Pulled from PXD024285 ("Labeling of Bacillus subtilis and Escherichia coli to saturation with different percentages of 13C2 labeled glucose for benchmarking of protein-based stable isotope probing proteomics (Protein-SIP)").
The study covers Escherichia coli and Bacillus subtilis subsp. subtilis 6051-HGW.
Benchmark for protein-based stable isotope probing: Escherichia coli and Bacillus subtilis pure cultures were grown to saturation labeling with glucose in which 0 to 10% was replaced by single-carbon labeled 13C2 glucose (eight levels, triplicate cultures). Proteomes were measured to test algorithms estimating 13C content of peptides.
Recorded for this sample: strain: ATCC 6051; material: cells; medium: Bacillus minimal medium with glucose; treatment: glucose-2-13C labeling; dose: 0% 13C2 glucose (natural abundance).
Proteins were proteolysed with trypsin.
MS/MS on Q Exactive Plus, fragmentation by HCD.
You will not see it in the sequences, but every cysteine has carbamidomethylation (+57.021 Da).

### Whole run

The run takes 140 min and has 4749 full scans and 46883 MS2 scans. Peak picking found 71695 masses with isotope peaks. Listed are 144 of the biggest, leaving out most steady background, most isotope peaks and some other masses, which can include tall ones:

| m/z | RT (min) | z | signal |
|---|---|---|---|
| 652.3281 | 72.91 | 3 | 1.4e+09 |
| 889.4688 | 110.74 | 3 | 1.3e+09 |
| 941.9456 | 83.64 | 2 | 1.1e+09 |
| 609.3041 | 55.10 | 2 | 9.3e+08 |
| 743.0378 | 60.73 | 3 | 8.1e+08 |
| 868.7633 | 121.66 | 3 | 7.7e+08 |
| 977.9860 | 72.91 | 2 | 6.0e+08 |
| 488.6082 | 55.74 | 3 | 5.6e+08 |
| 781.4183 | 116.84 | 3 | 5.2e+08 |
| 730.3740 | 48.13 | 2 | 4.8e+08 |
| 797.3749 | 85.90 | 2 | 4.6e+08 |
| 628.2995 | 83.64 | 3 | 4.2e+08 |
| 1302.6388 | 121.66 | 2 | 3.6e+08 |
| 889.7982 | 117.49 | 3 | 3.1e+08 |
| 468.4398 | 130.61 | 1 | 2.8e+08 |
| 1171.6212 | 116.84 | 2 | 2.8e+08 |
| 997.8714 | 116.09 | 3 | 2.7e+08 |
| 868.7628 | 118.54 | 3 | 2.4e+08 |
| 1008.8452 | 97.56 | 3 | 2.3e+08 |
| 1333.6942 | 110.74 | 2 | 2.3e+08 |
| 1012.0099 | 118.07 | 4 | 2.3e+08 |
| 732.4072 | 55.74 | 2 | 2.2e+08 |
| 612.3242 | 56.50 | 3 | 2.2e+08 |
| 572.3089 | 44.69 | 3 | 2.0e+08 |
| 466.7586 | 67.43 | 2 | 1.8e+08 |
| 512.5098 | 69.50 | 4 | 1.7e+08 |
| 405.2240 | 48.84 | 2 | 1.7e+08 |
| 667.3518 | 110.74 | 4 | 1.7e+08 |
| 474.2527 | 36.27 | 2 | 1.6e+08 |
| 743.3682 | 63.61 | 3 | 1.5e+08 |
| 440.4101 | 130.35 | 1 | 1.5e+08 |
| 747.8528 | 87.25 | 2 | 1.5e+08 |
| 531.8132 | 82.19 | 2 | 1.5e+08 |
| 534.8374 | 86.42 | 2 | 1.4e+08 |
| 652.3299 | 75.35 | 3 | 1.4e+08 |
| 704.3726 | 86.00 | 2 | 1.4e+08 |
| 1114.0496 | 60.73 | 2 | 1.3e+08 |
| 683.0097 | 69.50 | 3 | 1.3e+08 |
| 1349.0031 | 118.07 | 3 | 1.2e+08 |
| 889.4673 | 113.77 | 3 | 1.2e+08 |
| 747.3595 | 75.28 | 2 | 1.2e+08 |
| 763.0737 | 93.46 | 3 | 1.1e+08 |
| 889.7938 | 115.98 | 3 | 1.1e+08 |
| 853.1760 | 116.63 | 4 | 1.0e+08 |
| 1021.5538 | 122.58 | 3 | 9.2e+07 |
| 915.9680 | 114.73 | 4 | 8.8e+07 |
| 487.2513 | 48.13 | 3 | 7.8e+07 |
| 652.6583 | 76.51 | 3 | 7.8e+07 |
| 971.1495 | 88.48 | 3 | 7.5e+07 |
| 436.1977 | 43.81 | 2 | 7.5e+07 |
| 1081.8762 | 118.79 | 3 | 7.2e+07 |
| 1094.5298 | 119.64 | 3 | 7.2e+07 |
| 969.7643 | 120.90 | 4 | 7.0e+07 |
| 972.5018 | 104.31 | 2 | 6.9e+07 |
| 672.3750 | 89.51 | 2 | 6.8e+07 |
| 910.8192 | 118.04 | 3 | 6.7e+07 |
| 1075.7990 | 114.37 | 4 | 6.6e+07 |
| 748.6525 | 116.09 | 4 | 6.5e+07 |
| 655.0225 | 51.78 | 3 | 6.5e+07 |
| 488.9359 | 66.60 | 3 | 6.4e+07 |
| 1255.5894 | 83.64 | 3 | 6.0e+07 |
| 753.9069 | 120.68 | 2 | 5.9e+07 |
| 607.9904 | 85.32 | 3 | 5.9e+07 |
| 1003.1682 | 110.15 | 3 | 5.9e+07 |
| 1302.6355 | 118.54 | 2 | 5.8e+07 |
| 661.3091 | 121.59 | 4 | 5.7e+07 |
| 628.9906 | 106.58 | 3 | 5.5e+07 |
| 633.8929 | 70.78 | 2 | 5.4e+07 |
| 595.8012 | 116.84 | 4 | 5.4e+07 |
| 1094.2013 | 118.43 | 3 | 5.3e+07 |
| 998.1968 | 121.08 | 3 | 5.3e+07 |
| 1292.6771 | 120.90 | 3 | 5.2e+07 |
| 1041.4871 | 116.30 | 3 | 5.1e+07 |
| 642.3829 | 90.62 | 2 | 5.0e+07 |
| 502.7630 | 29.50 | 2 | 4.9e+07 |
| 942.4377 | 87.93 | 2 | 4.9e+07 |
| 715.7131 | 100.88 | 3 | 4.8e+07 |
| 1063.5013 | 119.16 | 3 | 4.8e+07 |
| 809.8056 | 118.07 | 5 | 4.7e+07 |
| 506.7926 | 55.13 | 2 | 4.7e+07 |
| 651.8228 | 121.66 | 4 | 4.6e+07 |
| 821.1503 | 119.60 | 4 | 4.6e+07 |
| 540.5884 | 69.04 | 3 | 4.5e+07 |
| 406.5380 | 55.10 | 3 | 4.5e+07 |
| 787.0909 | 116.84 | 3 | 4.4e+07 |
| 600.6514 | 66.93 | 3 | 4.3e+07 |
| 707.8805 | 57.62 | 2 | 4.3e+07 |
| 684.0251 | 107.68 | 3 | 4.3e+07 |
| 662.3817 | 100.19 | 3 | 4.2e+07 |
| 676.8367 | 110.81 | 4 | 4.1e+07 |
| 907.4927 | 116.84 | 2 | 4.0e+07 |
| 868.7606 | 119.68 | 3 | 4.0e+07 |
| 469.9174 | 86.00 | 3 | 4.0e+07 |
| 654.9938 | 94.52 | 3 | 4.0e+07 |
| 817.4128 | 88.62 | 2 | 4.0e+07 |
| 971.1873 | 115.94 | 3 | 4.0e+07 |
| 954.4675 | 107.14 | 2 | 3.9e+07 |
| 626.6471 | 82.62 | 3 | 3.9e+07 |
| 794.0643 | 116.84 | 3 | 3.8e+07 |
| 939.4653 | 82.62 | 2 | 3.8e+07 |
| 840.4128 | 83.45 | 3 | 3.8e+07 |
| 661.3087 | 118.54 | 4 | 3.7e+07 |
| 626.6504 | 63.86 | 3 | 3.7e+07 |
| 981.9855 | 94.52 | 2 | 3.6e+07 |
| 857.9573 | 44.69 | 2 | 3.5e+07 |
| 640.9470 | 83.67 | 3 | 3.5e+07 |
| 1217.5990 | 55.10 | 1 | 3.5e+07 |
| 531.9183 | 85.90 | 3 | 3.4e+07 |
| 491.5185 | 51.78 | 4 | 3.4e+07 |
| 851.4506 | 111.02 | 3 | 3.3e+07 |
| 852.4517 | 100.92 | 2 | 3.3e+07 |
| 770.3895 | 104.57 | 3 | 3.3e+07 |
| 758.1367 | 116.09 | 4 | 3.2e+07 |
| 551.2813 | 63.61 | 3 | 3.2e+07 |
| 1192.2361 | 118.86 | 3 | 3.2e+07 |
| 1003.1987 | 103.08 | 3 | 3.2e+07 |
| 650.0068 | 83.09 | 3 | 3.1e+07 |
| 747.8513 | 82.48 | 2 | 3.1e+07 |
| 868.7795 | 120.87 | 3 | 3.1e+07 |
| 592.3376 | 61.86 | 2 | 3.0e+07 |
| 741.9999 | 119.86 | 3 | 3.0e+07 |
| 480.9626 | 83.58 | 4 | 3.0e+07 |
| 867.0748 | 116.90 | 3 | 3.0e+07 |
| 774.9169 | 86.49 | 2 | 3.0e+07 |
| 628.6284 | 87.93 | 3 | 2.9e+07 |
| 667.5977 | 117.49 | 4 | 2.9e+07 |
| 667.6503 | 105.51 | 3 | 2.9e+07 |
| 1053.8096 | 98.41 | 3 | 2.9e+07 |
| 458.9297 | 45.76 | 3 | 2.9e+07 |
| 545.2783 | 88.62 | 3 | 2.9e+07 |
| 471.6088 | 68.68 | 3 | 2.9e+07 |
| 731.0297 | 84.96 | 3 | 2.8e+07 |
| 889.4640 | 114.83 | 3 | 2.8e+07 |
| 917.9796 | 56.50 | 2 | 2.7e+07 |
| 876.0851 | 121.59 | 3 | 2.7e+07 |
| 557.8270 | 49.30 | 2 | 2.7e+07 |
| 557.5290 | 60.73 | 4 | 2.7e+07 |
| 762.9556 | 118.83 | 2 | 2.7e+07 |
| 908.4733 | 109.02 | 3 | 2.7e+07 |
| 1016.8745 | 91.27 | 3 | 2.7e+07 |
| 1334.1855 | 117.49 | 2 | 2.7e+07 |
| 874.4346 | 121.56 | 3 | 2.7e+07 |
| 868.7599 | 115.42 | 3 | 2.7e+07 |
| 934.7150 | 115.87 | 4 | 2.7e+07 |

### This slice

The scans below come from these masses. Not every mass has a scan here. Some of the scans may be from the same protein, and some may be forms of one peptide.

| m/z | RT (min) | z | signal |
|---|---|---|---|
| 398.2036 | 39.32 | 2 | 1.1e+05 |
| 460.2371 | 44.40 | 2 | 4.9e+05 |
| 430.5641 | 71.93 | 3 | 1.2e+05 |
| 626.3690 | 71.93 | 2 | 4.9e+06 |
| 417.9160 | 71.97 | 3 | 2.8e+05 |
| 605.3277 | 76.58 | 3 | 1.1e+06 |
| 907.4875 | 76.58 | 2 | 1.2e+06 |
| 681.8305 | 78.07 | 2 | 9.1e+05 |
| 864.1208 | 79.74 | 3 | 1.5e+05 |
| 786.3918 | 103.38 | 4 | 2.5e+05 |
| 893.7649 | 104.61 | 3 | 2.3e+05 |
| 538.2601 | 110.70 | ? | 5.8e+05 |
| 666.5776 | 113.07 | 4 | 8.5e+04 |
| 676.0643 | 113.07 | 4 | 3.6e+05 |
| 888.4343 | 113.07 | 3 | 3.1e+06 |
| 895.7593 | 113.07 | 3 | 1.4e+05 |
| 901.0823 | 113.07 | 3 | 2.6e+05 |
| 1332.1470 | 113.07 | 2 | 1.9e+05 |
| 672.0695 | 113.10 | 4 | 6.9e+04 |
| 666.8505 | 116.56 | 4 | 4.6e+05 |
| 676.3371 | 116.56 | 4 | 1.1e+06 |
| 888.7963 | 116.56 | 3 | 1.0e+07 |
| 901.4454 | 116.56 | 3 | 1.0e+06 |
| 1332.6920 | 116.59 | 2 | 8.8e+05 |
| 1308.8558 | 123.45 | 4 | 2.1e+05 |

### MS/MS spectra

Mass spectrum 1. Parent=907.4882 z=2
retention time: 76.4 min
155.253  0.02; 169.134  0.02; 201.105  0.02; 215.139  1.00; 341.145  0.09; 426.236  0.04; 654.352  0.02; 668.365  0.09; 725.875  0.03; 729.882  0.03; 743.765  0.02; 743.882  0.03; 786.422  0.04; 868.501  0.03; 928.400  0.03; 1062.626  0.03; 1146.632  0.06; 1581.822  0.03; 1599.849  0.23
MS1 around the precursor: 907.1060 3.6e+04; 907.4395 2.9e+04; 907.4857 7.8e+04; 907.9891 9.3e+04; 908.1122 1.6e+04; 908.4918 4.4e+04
Putative IDs:
1. IPLKQYGTASSPGEGLPV (possible)
Peak identities: [(215.139, "y2"), (341.145, "int. PGEG"), (668.365, "y7"), (743.882, "b15^2"), (1146.632, "b11"), (1581.822, "b16-H2O"), (1599.849, "b16")]

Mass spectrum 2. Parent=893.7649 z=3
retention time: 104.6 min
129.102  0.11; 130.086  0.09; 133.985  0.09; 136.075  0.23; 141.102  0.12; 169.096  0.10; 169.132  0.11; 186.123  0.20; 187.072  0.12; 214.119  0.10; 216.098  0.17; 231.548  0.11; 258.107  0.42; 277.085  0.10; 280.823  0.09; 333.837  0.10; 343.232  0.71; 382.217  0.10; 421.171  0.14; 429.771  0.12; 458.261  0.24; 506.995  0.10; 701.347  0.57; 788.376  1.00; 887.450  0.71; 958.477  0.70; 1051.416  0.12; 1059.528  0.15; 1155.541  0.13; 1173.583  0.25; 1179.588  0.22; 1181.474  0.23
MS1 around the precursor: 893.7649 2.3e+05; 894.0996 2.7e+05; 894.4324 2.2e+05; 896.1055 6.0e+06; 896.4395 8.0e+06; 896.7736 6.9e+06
Putative IDs:
1. DAAYAM(+15.99)ELGADGVLLNTAVSGADDPVK (probable)
Peak identities: [(129.102, "y1-H2O"), (130.086, "y1-NH3"), (136.075, "immonium Y"), (187.072, "b2"), (216.098, "int. NT"), (258.107, "b3"), (277.085, "int. M(+15.99)E"), (343.232, "y3"), (421.171, "b4"), (458.261, "y4"), (701.347, "y7"), (788.376, "y8"), (887.450, "y9"), (958.477, "y10"), (1059.528, "y11"), (1173.583, "y12"), (1181.474, "b12")]

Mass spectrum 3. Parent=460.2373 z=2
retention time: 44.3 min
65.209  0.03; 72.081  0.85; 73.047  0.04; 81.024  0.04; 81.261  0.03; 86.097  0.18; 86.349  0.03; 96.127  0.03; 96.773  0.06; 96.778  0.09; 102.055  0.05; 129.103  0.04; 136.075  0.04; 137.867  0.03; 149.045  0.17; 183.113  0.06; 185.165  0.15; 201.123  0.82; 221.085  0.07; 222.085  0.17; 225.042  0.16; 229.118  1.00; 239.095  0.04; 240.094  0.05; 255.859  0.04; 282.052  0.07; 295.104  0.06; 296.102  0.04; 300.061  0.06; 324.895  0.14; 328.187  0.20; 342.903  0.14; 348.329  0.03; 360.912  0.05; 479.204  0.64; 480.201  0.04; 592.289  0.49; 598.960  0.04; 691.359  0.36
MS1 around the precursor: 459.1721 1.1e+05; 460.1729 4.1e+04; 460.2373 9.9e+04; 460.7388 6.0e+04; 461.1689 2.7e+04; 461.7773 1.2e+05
Putative IDs:
1. VEVIGCSR (probable)
Peak identities: [(72.081, "immonium V"), (86.097, "immonium L/I"), (102.055, "immonium E"), (201.123, "a2"), (229.118, "b2"), (328.187, "b3"), (479.204, "y4"), (592.289, "y5"), (691.359, "y6")]

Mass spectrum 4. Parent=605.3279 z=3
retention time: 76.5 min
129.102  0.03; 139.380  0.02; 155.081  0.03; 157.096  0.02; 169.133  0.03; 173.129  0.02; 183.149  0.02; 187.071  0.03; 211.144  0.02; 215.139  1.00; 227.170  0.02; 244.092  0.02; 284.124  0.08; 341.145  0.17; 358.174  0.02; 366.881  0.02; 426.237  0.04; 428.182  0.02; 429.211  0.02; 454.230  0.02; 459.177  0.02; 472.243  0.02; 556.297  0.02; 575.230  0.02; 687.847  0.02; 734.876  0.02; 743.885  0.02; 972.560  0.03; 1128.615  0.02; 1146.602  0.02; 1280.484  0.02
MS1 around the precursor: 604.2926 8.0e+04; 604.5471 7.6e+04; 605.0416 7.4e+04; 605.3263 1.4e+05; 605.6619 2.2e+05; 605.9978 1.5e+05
Putative IDs:
1. IPLKQYGTASSPGEGLPV (probable)
Peak identities: [(155.081, "int. PG"), (183.149, "a2"), (187.071, "int. GE"), (211.144, "b2"), (215.139, "y2"), (244.092, "int. GEG"), (284.124, "int. PGE"), (341.145, "int. PGEG"), (454.230, "int. PGEGL"), (734.876, "b15-H2O^2"), (743.885, "b15^2"), (972.560, "b9"), (1128.615, "b11-H2O"), (1146.602, "b11")]

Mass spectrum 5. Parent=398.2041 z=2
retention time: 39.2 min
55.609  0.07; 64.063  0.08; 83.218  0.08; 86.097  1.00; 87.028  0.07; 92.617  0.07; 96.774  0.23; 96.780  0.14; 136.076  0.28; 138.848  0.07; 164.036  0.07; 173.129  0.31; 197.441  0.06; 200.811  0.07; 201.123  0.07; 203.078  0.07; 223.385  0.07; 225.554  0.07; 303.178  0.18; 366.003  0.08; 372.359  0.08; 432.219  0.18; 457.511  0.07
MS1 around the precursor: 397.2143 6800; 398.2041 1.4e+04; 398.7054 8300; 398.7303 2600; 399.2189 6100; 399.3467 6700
Putative IDs:
1. LSYEAGR (probable)
Peak identities: [(86.097, "immonium L/I"), (136.076, "immonium Y"), (173.129, "a2"), (201.123, "b2"), (303.178, "y3"), (432.219, "y4")]

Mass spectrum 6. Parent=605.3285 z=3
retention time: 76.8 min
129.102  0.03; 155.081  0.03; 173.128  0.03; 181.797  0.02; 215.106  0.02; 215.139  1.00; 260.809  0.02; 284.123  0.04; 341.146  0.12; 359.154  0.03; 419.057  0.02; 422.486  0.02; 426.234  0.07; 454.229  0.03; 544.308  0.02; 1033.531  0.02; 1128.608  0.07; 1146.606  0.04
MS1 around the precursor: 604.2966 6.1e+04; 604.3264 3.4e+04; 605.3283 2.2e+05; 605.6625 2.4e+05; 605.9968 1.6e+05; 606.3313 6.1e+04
Putative IDs:
1. IPLKQYGTASSPGEGLPV (possible)
Peak identities: [(155.081, "int. PG"), (215.139, "y2"), (284.123, "int. PGE"), (341.146, "int. PGEG"), (454.229, "int. PGEGL"), (1128.608, "b11-H2O"), (1146.606, "b11")]

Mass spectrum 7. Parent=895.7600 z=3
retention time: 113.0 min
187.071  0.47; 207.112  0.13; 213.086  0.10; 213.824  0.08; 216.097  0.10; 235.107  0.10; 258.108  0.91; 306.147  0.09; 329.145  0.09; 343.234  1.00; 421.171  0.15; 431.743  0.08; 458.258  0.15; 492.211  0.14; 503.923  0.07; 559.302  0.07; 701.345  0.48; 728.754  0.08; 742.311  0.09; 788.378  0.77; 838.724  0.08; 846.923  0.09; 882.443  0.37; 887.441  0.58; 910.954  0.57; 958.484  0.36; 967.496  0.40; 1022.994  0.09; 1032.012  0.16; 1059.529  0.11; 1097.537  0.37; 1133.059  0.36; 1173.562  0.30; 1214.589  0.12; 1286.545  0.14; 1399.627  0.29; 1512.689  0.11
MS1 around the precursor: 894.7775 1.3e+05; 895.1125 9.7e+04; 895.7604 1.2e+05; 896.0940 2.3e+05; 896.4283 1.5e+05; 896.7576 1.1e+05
Compared with scan 2, this peptide measures about 5.99 Da heavier. Recurring here: that scan's b4, y3, y4, y7, y8, y9, y10 and y11.
Putative IDs:
1. DAAYAMELGADGVLLNTAVSGADDPVK + a sodium ion in place of a proton (+21.982 Da) (site open) (probable)
Peak identities: [(187.071, "b2"), (207.112, "int. AY-CO"), (213.086, "int. DP"), (216.097, "int. NT"), (235.107, "int. AY"), (258.108, "b3"), (306.147, "int. AAY"), (343.234, "y3"), (421.171, "b4"), (458.258, "y4"), (492.211, "b5"), (701.345, "y7"), (788.378, "y8"), (846.923, "y17^2"), (882.443, "y18^2"), (887.441, "y9"), (910.954, "y19^2"), (958.484, "y10"), (967.496, "y20^2"), (1032.012, "y21^2"), (1059.529, "y11"), (1097.537, "y22^2"), (1133.059, "y23^2"), (1214.589, "y24^2"), (1286.545, "b13"), (1399.627, "b14"), (1512.689, "b15")]

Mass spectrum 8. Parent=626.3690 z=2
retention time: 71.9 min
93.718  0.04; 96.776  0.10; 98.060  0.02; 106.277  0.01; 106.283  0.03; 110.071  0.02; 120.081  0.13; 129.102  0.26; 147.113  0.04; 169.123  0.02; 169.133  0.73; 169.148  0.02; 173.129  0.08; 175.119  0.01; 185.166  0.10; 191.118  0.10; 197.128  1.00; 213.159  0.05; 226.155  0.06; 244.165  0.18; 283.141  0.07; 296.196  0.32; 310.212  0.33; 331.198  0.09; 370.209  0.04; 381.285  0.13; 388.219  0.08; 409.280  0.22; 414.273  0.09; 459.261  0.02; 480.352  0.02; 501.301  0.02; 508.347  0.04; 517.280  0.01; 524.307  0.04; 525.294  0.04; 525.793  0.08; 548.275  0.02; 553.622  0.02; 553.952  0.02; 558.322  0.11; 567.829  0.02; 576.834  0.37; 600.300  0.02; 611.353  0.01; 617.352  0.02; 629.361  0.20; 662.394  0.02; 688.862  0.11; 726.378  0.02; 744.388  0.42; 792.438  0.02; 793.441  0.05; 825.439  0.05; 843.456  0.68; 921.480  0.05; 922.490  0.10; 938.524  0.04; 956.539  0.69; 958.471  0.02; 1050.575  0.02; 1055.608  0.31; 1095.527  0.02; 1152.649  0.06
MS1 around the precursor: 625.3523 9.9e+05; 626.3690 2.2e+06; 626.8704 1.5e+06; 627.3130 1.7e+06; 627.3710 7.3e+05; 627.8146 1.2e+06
Putative IDs:
1. VPVIVDAGIGSPK (confident)
Peak identities: [(129.102, "y1-H2O"), (147.113, "y1"), (169.133, "a2"), (185.166, "int. VI-CO"), (197.128, "b2"), (213.159, "int. VI"), (226.155, "y2-H2O"), (244.165, "y2"), (296.196, "b3"), (310.212, "int. PVI"), (331.198, "y3"), (370.209, "y4-H2O"), (381.285, "a4"), (388.219, "y4"), (409.280, "b4"), (480.352, "a5"), (501.301, "y5"), (508.347, "b5"), (524.307, "int. PVIVD"), (558.322, "y6"), (567.829, "y12-H2O^2"), (576.834, "y12^2"), (611.353, "y7-H2O"), (629.361, "y7"), (726.378, "y8-H2O"), (744.388, "y8"), (825.439, "y9-H2O"), (843.456, "y9"), (938.524, "y10-H2O"), (956.539, "y10"), (1055.608, "y11")]

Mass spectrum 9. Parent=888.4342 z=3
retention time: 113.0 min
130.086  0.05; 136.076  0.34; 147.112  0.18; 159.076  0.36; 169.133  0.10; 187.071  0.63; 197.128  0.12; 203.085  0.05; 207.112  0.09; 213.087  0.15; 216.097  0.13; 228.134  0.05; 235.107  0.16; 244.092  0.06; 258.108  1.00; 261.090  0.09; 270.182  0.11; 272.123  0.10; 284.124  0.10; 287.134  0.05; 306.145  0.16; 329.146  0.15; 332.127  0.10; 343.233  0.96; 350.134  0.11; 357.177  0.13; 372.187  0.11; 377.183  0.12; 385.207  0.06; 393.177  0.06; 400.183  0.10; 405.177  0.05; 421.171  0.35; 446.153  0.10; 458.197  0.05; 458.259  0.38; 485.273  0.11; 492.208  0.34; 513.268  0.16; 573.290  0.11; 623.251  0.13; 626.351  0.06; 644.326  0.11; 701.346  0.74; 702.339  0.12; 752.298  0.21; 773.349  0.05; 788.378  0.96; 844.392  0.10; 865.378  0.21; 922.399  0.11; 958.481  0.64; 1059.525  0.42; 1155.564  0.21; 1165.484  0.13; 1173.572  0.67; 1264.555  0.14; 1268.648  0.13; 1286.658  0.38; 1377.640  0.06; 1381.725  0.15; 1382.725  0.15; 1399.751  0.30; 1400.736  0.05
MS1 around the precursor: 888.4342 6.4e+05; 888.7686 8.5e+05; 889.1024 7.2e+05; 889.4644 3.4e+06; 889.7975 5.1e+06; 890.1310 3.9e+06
Against scan 2, the neutral mass is about 15.99 Da lighter. The peaks in common include that scan's b4, y3, y4, y7, y8, y10, y11 and y12. Moved by the same mass: scan 2's b12 to 1165.484.
Putative IDs:
1. DAAYAMELGADGVLLNTAVSGADDPVK (confident)
Peak identities: [(130.086, "y1-NH3"), (136.076, "immonium Y"), (147.112, "y1"), (159.076, "a2"), (169.133, "int. PV-CO"), (187.071, "b2"), (197.128, "int. PV"), (203.085, "int. AM"), (207.112, "int. AY-CO"), (213.087, "int. DP"), (216.097, "int. NT"), (228.134, "int. LN"), (235.107, "int. AY"), (244.092, "int. GAD"), (258.108, "b3"), (261.090, "int. ME"), (270.182, "int. GVL"), (272.123, "int. DGV"), (287.134, "int. NTA"), (306.145, "int. AAY"), (332.127, "int. AME"), (343.233, "y3"), (357.177, "int. LGAD"), (377.183, "int. AAYA"), (385.207, "int. DGVL"), (393.177, "a4"), (421.171, "b4"), (458.259, "y4"), (492.208, "b5"), (573.290, "y5"), (623.251, "b6"), (644.326, "y6"), (701.346, "y7"), (752.298, "b7"), (788.378, "y8"), (865.378, "b8"), (922.399, "b9"), (958.481, "y10"), (1059.525, "y11"), (1155.564, "y12-H2O"), (1165.484, "b12"), (1173.572, "y12"), (1264.555, "b13"), (1268.648, "y13-H2O"), (1286.658, "y13"), (1377.640, "b14"), (1381.725, "y14-H2O"), (1382.725, "y14-NH3"), (1399.751, "y14")]

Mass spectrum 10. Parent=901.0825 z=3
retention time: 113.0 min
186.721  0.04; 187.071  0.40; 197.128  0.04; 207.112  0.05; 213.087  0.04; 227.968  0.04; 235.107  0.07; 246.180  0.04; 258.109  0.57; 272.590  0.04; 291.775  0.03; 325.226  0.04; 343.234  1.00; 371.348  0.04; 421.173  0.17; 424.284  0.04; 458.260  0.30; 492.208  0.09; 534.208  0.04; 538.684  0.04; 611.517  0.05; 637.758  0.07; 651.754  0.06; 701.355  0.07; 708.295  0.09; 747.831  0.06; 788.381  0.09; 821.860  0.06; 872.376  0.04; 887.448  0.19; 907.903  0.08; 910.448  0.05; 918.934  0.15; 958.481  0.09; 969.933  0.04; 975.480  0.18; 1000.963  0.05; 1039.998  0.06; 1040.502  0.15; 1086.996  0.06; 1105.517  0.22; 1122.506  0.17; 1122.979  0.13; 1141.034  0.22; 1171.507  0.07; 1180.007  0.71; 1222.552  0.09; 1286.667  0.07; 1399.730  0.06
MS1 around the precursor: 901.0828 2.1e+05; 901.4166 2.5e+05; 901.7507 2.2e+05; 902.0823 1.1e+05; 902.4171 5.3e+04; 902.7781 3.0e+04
Compared with scan 9, the neutral mass is about 37.94 Da heavier. The peaks in common include that scan's b5, y3, y4, y7, y8, y10, y13 and y14.
Putative IDs:
1. DAAYAMELGADGVLLNTAVSGADDPVK, carrying a calcium ion in place of two protons (+37.947 Da) at an undetermined site (probable)
Peak identities: [(187.071, "b2"), (197.128, "int. PV"), (207.112, "int. AY-CO"), (213.087, "int. DP"), (235.107, "int. AY"), (246.180, "y2"), (258.109, "b3"), (325.226, "y3-H2O"), (343.234, "y3"), (421.173, "b4"), (458.260, "y4"), (492.208, "b5"), (701.355, "y7"), (788.381, "y8"), (887.448, "y9"), (918.934, "y19^2"), (958.481, "y10"), (975.480, "y20^2"), (1039.998, "y21^2"), (1105.517, "y22^2"), (1141.034, "y23^2"), (1222.552, "y24^2"), (1286.667, "y13"), (1399.730, "y14")]

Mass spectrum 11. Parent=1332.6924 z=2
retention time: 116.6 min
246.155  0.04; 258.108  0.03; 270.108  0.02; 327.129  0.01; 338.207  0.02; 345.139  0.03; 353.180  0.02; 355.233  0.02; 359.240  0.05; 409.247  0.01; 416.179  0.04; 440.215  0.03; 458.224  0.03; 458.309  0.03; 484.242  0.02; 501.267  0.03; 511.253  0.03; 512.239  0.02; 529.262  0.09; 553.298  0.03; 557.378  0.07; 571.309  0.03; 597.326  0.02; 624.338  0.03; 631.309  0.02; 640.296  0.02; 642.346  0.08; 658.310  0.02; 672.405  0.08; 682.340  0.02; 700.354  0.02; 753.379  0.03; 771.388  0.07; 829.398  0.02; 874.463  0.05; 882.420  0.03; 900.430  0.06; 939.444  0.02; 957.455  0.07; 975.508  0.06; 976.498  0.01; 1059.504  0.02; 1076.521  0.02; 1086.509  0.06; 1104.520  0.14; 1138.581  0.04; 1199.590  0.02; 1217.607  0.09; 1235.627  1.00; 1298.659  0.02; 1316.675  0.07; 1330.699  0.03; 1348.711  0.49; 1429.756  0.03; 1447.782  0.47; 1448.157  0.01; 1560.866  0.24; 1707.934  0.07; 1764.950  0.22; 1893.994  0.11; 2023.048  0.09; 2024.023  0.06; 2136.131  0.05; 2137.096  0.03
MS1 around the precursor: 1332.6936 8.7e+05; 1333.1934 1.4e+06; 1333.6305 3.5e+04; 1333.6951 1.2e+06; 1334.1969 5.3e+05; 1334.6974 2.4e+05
Putative IDs:
1. ASEQLLEEGFIVLPYTSDDVVLAR (confident)
Peak identities: [(246.155, "y2"), (258.108, "int. EQ"), (270.108, "b3-H2O"), (327.129, "int. SEQ-H2O"), (345.139, "int. SEQ"), (355.233, "int. QLL"), (359.240, "y3"), (416.179, "b4"), (458.224, "int. SEQL"), (458.309, "y4"), (501.267, "a5"), (511.253, "b5-H2O"), (512.239, "b5-NH3"), (529.262, "b5"), (557.378, "y5"), (624.338, "b6-H2O"), (642.346, "b6"), (672.405, "y6"), (753.379, "b7-H2O"), (771.388, "b7"), (874.463, "y8"), (882.420, "b8-H2O"), (900.430, "b8"), (939.444, "b9-H2O"), (957.455, "b9"), (975.508, "y9"), (1076.521, "a10"), (1086.509, "b10-H2O"), (1104.520, "b10"), (1138.581, "y10"), (1199.590, "b11-H2O"), (1217.607, "b11"), (1235.627, "y11"), (1298.659, "b12-H2O"), (1316.675, "b12"), (1330.699, "y12-H2O"), (1348.711, "y12"), (1429.756, "b13"), (1447.782, "y13"), (1560.866, "y14"), (1707.934, "y15"), (1764.950, "y16"), (1893.994, "y17"), (2023.048, "y18"), (2136.131, "y19")]

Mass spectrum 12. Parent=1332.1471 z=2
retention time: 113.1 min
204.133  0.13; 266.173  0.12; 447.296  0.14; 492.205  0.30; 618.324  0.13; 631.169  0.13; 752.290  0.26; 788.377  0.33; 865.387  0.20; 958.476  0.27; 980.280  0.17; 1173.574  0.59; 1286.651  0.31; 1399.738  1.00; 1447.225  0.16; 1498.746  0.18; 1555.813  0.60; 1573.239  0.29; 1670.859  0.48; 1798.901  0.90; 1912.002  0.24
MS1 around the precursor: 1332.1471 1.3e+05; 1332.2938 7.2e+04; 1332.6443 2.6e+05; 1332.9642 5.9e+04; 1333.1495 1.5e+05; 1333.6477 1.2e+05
The same neutral mass as scan 9, at another charge and at about the same time. Recurring here: scan 9's b5, b7, b8, y8, y10, y12, y13 and y14.
Putative IDs:
1. DAAYAMELGADGVLLNTAVSGADDPVK (probable)
Peak identities: [(492.205, "b5"), (752.290, "b7"), (788.377, "y8"), (865.387, "b8"), (958.476, "y10"), (1173.574, "y12"), (1286.651, "y13"), (1399.738, "y14"), (1555.813, "y16"), (1670.859, "y17"), (1798.901, "y19"), (1912.002, "y20")]

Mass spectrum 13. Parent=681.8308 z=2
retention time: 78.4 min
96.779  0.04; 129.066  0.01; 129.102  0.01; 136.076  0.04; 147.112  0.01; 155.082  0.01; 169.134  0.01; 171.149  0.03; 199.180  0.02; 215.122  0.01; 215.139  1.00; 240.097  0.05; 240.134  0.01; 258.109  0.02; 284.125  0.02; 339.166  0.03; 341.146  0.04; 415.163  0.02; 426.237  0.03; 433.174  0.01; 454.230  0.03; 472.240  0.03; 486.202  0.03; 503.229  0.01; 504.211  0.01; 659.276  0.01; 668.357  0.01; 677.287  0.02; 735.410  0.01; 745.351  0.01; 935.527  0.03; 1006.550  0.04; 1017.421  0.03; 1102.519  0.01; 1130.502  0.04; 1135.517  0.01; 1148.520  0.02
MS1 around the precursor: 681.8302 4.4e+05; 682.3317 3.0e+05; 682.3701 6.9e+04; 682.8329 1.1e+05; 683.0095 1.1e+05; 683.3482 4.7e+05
Putative IDs:
1. QYGTASSPGEGLPV (possible)
Peak identities: [(136.076, "immonium Y"), (155.082, "int. PG"), (215.139, "y2"), (284.125, "int. PGE"), (341.146, "int. PGEG"), (433.174, "b4-NH3"), (454.230, "int. PGEGL"), (503.229, "b5-H2O"), (504.211, "b5-NH3"), (668.357, "y7"), (677.287, "b7-H2O"), (1017.421, "b11-H2O"), (1130.502, "b12-H2O"), (1148.520, "b12")]

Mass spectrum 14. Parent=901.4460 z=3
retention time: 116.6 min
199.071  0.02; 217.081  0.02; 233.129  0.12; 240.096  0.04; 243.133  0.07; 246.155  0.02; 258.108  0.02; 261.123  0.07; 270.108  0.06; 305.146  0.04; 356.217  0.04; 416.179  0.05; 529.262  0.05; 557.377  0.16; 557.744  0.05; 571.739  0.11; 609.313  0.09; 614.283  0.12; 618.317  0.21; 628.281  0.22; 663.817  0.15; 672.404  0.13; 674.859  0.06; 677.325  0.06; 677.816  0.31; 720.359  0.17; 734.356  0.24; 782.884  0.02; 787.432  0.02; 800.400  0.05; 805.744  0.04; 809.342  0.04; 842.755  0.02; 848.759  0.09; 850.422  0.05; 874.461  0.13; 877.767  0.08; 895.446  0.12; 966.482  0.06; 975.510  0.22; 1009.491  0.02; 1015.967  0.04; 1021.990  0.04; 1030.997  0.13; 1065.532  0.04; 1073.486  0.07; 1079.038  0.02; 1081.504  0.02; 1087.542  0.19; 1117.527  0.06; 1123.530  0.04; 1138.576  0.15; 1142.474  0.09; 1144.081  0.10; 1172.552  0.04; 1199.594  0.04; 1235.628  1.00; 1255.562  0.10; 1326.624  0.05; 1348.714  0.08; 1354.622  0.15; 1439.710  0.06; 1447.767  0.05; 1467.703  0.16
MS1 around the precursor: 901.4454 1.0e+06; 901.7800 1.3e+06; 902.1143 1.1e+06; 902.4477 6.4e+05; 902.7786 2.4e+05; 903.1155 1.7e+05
Relative to scan 11, the neutral mass is about 37.95 Da heavier. Shared peaks include scan 11's y2, y5, y6, y8, y9, y10, y11 and y12. Shifted by that mass: scan 11's b10 to 1142.474, b11 to 1255.562, b12 to 1354.622, b13 to 1467.703.
Putative IDs:
1. ASEQLLEEGFIVLPYTSDDVVLAR + a calcium ion in place of two protons (+37.947 Da) (site open) (probable)
Peak identities: [(199.071, "int. SE-H2O"), (217.081, "int. SE"), (233.129, "int. PY-CO"), (240.096, "int. EQ-H2O"), (243.133, "int. LE"), (246.155, "y2"), (258.108, "int. EQ"), (261.123, "int. PY"), (270.108, "b3-H2O"), (356.217, "int. LLE"), (416.179, "b4"), (529.262, "b5"), (557.377, "y5"), (609.313, "y11-H2O^2"), (618.317, "y11^2"), (672.404, "y6"), (674.859, "y12^2"), (787.432, "y7"), (805.744, "y21^3"), (848.759, "y22^3"), (874.461, "y8"), (877.767, "y23^3"), (895.446, "precursor-H2O^3"), (966.482, "y17^2"), (975.510, "y9"), (1021.990, "y18-H2O^2"), (1030.997, "y18^2"), (1087.542, "y19^2"), (1138.576, "y10"), (1142.474, "b10"), (1144.081, "y20^2"), (1199.594, "y21-NH3^2"), (1235.628, "y11"), (1255.562, "b11"), (1326.624, "a12"), (1348.714, "y12"), (1354.622, "b12"), (1439.710, "a13"), (1467.703, "b13")]

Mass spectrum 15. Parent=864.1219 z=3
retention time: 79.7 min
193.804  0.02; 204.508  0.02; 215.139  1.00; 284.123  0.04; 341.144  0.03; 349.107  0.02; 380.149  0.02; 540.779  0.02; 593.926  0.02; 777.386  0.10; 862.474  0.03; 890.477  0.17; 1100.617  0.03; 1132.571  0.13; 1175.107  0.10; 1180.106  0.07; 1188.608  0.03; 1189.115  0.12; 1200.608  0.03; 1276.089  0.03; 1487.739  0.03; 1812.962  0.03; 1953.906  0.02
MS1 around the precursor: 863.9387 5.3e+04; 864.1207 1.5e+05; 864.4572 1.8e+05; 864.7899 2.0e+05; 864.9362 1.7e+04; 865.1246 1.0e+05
Putative IDs:
1. LSYEAGRIPLKQYGTASSPGEGLPV (possible)
Peak identities: [(215.139, "y2"), (284.123, "int. PGE"), (341.144, "int. PGEG"), (777.386, "b7"), (862.474, "a8"), (890.477, "b8"), (1100.617, "b10"), (1180.106, "b23-NH3^2"), (1188.608, "b23^2")]

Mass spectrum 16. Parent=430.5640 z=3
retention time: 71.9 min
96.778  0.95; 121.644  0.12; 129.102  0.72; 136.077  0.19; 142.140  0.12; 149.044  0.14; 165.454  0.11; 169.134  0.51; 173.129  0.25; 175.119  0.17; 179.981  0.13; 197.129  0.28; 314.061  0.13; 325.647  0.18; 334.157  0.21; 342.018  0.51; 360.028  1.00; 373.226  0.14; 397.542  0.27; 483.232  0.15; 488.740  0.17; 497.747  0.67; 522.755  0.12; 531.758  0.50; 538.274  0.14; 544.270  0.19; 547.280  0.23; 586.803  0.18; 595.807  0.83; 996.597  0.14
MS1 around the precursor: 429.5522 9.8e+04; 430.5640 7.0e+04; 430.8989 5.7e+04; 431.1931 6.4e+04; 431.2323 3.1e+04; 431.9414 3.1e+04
Putative IDs:
1. VPVIVDAGIGSPK with a calcium ion in place of two protons (+37.947 Da) (unlocalised) (unlikely)
Peak identities: [(129.102, "y1-H2O"), (169.134, "a2"), (197.129, "b2"), (397.542, "y12^3"), (488.740, "y10-H2O^2"), (497.747, "y10^2"), (538.274, "y11-H2O^2"), (547.280, "y11^2"), (586.803, "y12-H2O^2"), (595.807, "y12^2")]

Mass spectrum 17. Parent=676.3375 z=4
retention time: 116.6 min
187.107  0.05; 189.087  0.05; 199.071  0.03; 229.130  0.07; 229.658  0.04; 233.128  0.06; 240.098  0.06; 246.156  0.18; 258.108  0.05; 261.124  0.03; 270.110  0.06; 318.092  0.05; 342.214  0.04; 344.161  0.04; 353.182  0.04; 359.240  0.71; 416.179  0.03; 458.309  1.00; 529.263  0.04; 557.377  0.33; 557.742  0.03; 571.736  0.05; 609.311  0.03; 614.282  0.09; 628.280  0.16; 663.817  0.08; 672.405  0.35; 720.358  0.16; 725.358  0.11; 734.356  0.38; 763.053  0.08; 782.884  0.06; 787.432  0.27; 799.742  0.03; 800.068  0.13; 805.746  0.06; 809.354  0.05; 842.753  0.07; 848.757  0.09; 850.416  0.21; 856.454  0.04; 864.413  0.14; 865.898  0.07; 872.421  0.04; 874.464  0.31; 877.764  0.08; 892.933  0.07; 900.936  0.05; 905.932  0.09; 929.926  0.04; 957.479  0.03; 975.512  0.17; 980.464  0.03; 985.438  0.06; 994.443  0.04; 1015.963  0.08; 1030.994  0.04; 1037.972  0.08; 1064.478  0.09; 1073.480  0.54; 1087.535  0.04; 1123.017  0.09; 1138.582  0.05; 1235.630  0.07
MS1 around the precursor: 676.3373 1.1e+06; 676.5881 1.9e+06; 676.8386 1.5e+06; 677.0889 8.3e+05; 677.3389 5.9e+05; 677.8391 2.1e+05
Against scan 11, this peptide measures about 37.95 Da heavier. The peaks in common include that scan's y3, y4, y5, y6, y8, y9, y10 and y11.
Putative IDs:
1. ASEQLLEEGFIVLPYTSDDVVLAR with a potassium ion in place of a proton (+37.956 Da) (unlocalised) (probable)
Peak identities: [(189.087, "int. TS"), (229.130, "y2-NH3"), (229.658, "y4^2"), (233.128, "int. PY-CO"), (240.098, "int. EQ-H2O"), (246.156, "y2"), (258.108, "int. EQ"), (261.124, "int. PY"), (270.110, "b3-H2O"), (318.092, "int. SDD"), (342.214, "y3-NH3"), (359.240, "y3"), (416.179, "b4"), (458.309, "y4"), (529.263, "b5"), (557.377, "y5"), (609.311, "y11-H2O^2"), (672.405, "y6"), (787.432, "y7"), (856.454, "y8-H2O"), (874.464, "y8"), (957.479, "y17-H2O^2"), (975.512, "y9"), (1030.994, "y18^2"), (1087.535, "y19^2"), (1138.582, "y10"), (1235.630, "y11")]

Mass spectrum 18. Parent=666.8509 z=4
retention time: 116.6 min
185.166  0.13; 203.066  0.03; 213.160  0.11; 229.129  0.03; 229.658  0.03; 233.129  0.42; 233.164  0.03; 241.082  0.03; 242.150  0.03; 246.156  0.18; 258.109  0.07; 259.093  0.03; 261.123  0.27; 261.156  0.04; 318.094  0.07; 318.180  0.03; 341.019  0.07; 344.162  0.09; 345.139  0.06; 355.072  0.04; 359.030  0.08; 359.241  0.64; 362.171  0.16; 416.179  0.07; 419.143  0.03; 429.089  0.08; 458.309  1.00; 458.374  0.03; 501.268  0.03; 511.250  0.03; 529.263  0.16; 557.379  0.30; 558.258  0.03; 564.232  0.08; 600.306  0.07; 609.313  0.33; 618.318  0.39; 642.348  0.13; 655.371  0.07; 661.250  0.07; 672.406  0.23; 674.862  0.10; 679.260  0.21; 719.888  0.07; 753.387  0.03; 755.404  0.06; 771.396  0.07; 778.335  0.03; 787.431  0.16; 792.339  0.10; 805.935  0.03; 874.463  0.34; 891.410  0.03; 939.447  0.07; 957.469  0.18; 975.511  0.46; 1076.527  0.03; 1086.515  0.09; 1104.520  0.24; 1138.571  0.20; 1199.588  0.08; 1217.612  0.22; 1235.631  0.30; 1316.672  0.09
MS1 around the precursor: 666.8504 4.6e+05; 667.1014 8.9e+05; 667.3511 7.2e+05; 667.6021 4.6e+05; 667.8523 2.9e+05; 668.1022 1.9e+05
The same neutral mass as scan 11, at another charge and at about the same time. Recurring here: that scan's y3, y4, y5, y6, y8, y9, y10 and y11.
Putative IDs:
1. ASEQLLEEGFIVLPYTSDDVVLAR (confident)
Peak identities: [(185.166, "int. IV-CO"), (203.066, "int. SD"), (213.160, "int. IV"), (229.129, "y2-NH3"), (229.658, "y4^2"), (233.129, "int. PY-CO"), (241.082, "int. EE-H2O"), (242.150, "int. QL"), (246.156, "y2"), (258.109, "int. EQ"), (259.093, "int. EE"), (261.123, "int. PY"), (318.094, "int. SDD"), (318.180, "int. GFI"), (344.162, "int. PYT-H2O"), (345.139, "int. SEQ"), (359.241, "y3"), (362.171, "int. PYT"), (416.179, "b4"), (419.143, "int. TSDD"), (458.309, "y4"), (501.268, "a5"), (511.250, "b5-H2O"), (529.263, "b5"), (557.379, "y5"), (564.232, "int. PYTSD"), (609.313, "y11-H2O^2"), (618.318, "y11^2"), (642.348, "b6"), (655.371, "y6-NH3"), (672.406, "y6"), (674.862, "y12^2"), (679.260, "int. PYTSDD"), (753.387, "b7-H2O"), (771.396, "b7"), (787.431, "y7"), (874.463, "y8"), (939.447, "b9-H2O"), (975.511, "y9"), (1076.527, "a10"), (1086.515, "b10-H2O"), (1104.520, "b10"), (1138.571, "y10"), (1199.588, "b11-H2O"), (1217.612, "b11"), (1235.631, "y11"), (1316.672, "b12")]

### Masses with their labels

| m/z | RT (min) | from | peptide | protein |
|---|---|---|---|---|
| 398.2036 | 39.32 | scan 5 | LSYEAGR | thiG |
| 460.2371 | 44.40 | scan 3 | VEVIGCSR | thiG |
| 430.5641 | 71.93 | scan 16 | VPVIVDAGIGSPK + a calcium ion in place of two protons (+37.947 Da) (site open) (only a guess) | thiG, if the peptide is right |
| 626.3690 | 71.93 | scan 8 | VPVIVDAGIGSPK | thiG |
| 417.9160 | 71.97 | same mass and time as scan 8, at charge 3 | VPVIVDAGIGSPK | thiG |
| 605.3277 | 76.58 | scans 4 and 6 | IPLKQYGTASSPGEGLPV | thiG |
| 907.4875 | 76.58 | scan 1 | IPLKQYGTASSPGEGLPV (uncertain) | thiG, if the peptide is right |
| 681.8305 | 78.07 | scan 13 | QYGTASSPGEGLPV (uncertain) | thiG, if the peptide is right |
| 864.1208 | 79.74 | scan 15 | LSYEAGRIPLKQYGTASSPGEGLPV (uncertain) | thiG, if the peptide is right |
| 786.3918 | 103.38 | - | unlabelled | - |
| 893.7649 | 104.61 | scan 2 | DAAYAM(+15.99)ELGADGVLLNTAVSGADDPVK | thiG |
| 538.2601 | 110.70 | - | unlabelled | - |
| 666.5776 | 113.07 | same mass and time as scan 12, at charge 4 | DAAYAMELGADGVLLNTAVSGADDPVK | thiG |
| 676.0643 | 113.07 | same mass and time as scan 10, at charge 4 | DAAYAMELGADGVLLNTAVSGADDPVK, carrying a calcium ion in place of two protons (+37.947 Da) at an undetermined site | thiG |
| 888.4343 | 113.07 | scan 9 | DAAYAMELGADGVLLNTAVSGADDPVK | thiG |
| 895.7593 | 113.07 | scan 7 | DAAYAMELGADGVLLNTAVSGADDPVK plus a sodium ion in place of a proton (+21.982 Da), site not determined | thiG |
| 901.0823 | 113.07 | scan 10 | DAAYAMELGADGVLLNTAVSGADDPVK, carrying a calcium ion in place of two protons (+37.947 Da) at an undetermined site | thiG |
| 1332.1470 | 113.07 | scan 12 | DAAYAMELGADGVLLNTAVSGADDPVK | thiG |
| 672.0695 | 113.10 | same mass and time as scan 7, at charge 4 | DAAYAMELGADGVLLNTAVSGADDPVK with a sodium ion in place of a proton (+21.982 Da) (unlocalised) | thiG |
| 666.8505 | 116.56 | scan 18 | ASEQLLEEGFIVLPYTSDDVVLAR | thiG |
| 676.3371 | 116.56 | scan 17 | ASEQLLEEGFIVLPYTSDDVVLAR with a potassium ion in place of a proton (+37.956 Da); the site is not settled | thiG |
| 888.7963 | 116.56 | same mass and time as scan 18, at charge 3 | ASEQLLEEGFIVLPYTSDDVVLAR | thiG |
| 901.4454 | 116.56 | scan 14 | ASEQLLEEGFIVLPYTSDDVVLAR with a calcium ion in place of two protons (+37.947 Da) (unlocalised) | thiG |
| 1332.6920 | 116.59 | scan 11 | ASEQLLEEGFIVLPYTSDDVVLAR | thiG |
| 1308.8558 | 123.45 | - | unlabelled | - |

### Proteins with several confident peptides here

- Scans 2, 3, 4, 5, 7, 8, 9, 10, 11, 12, 14, 17 and 18: 6 peptides of Thiazole synthase (thiG, O31618). These scans cover residues 99-106, 118-141, 179-218 and 232-256 of its 256 residues. Scans 1, 6, 13, 15 and 16 may belong here too.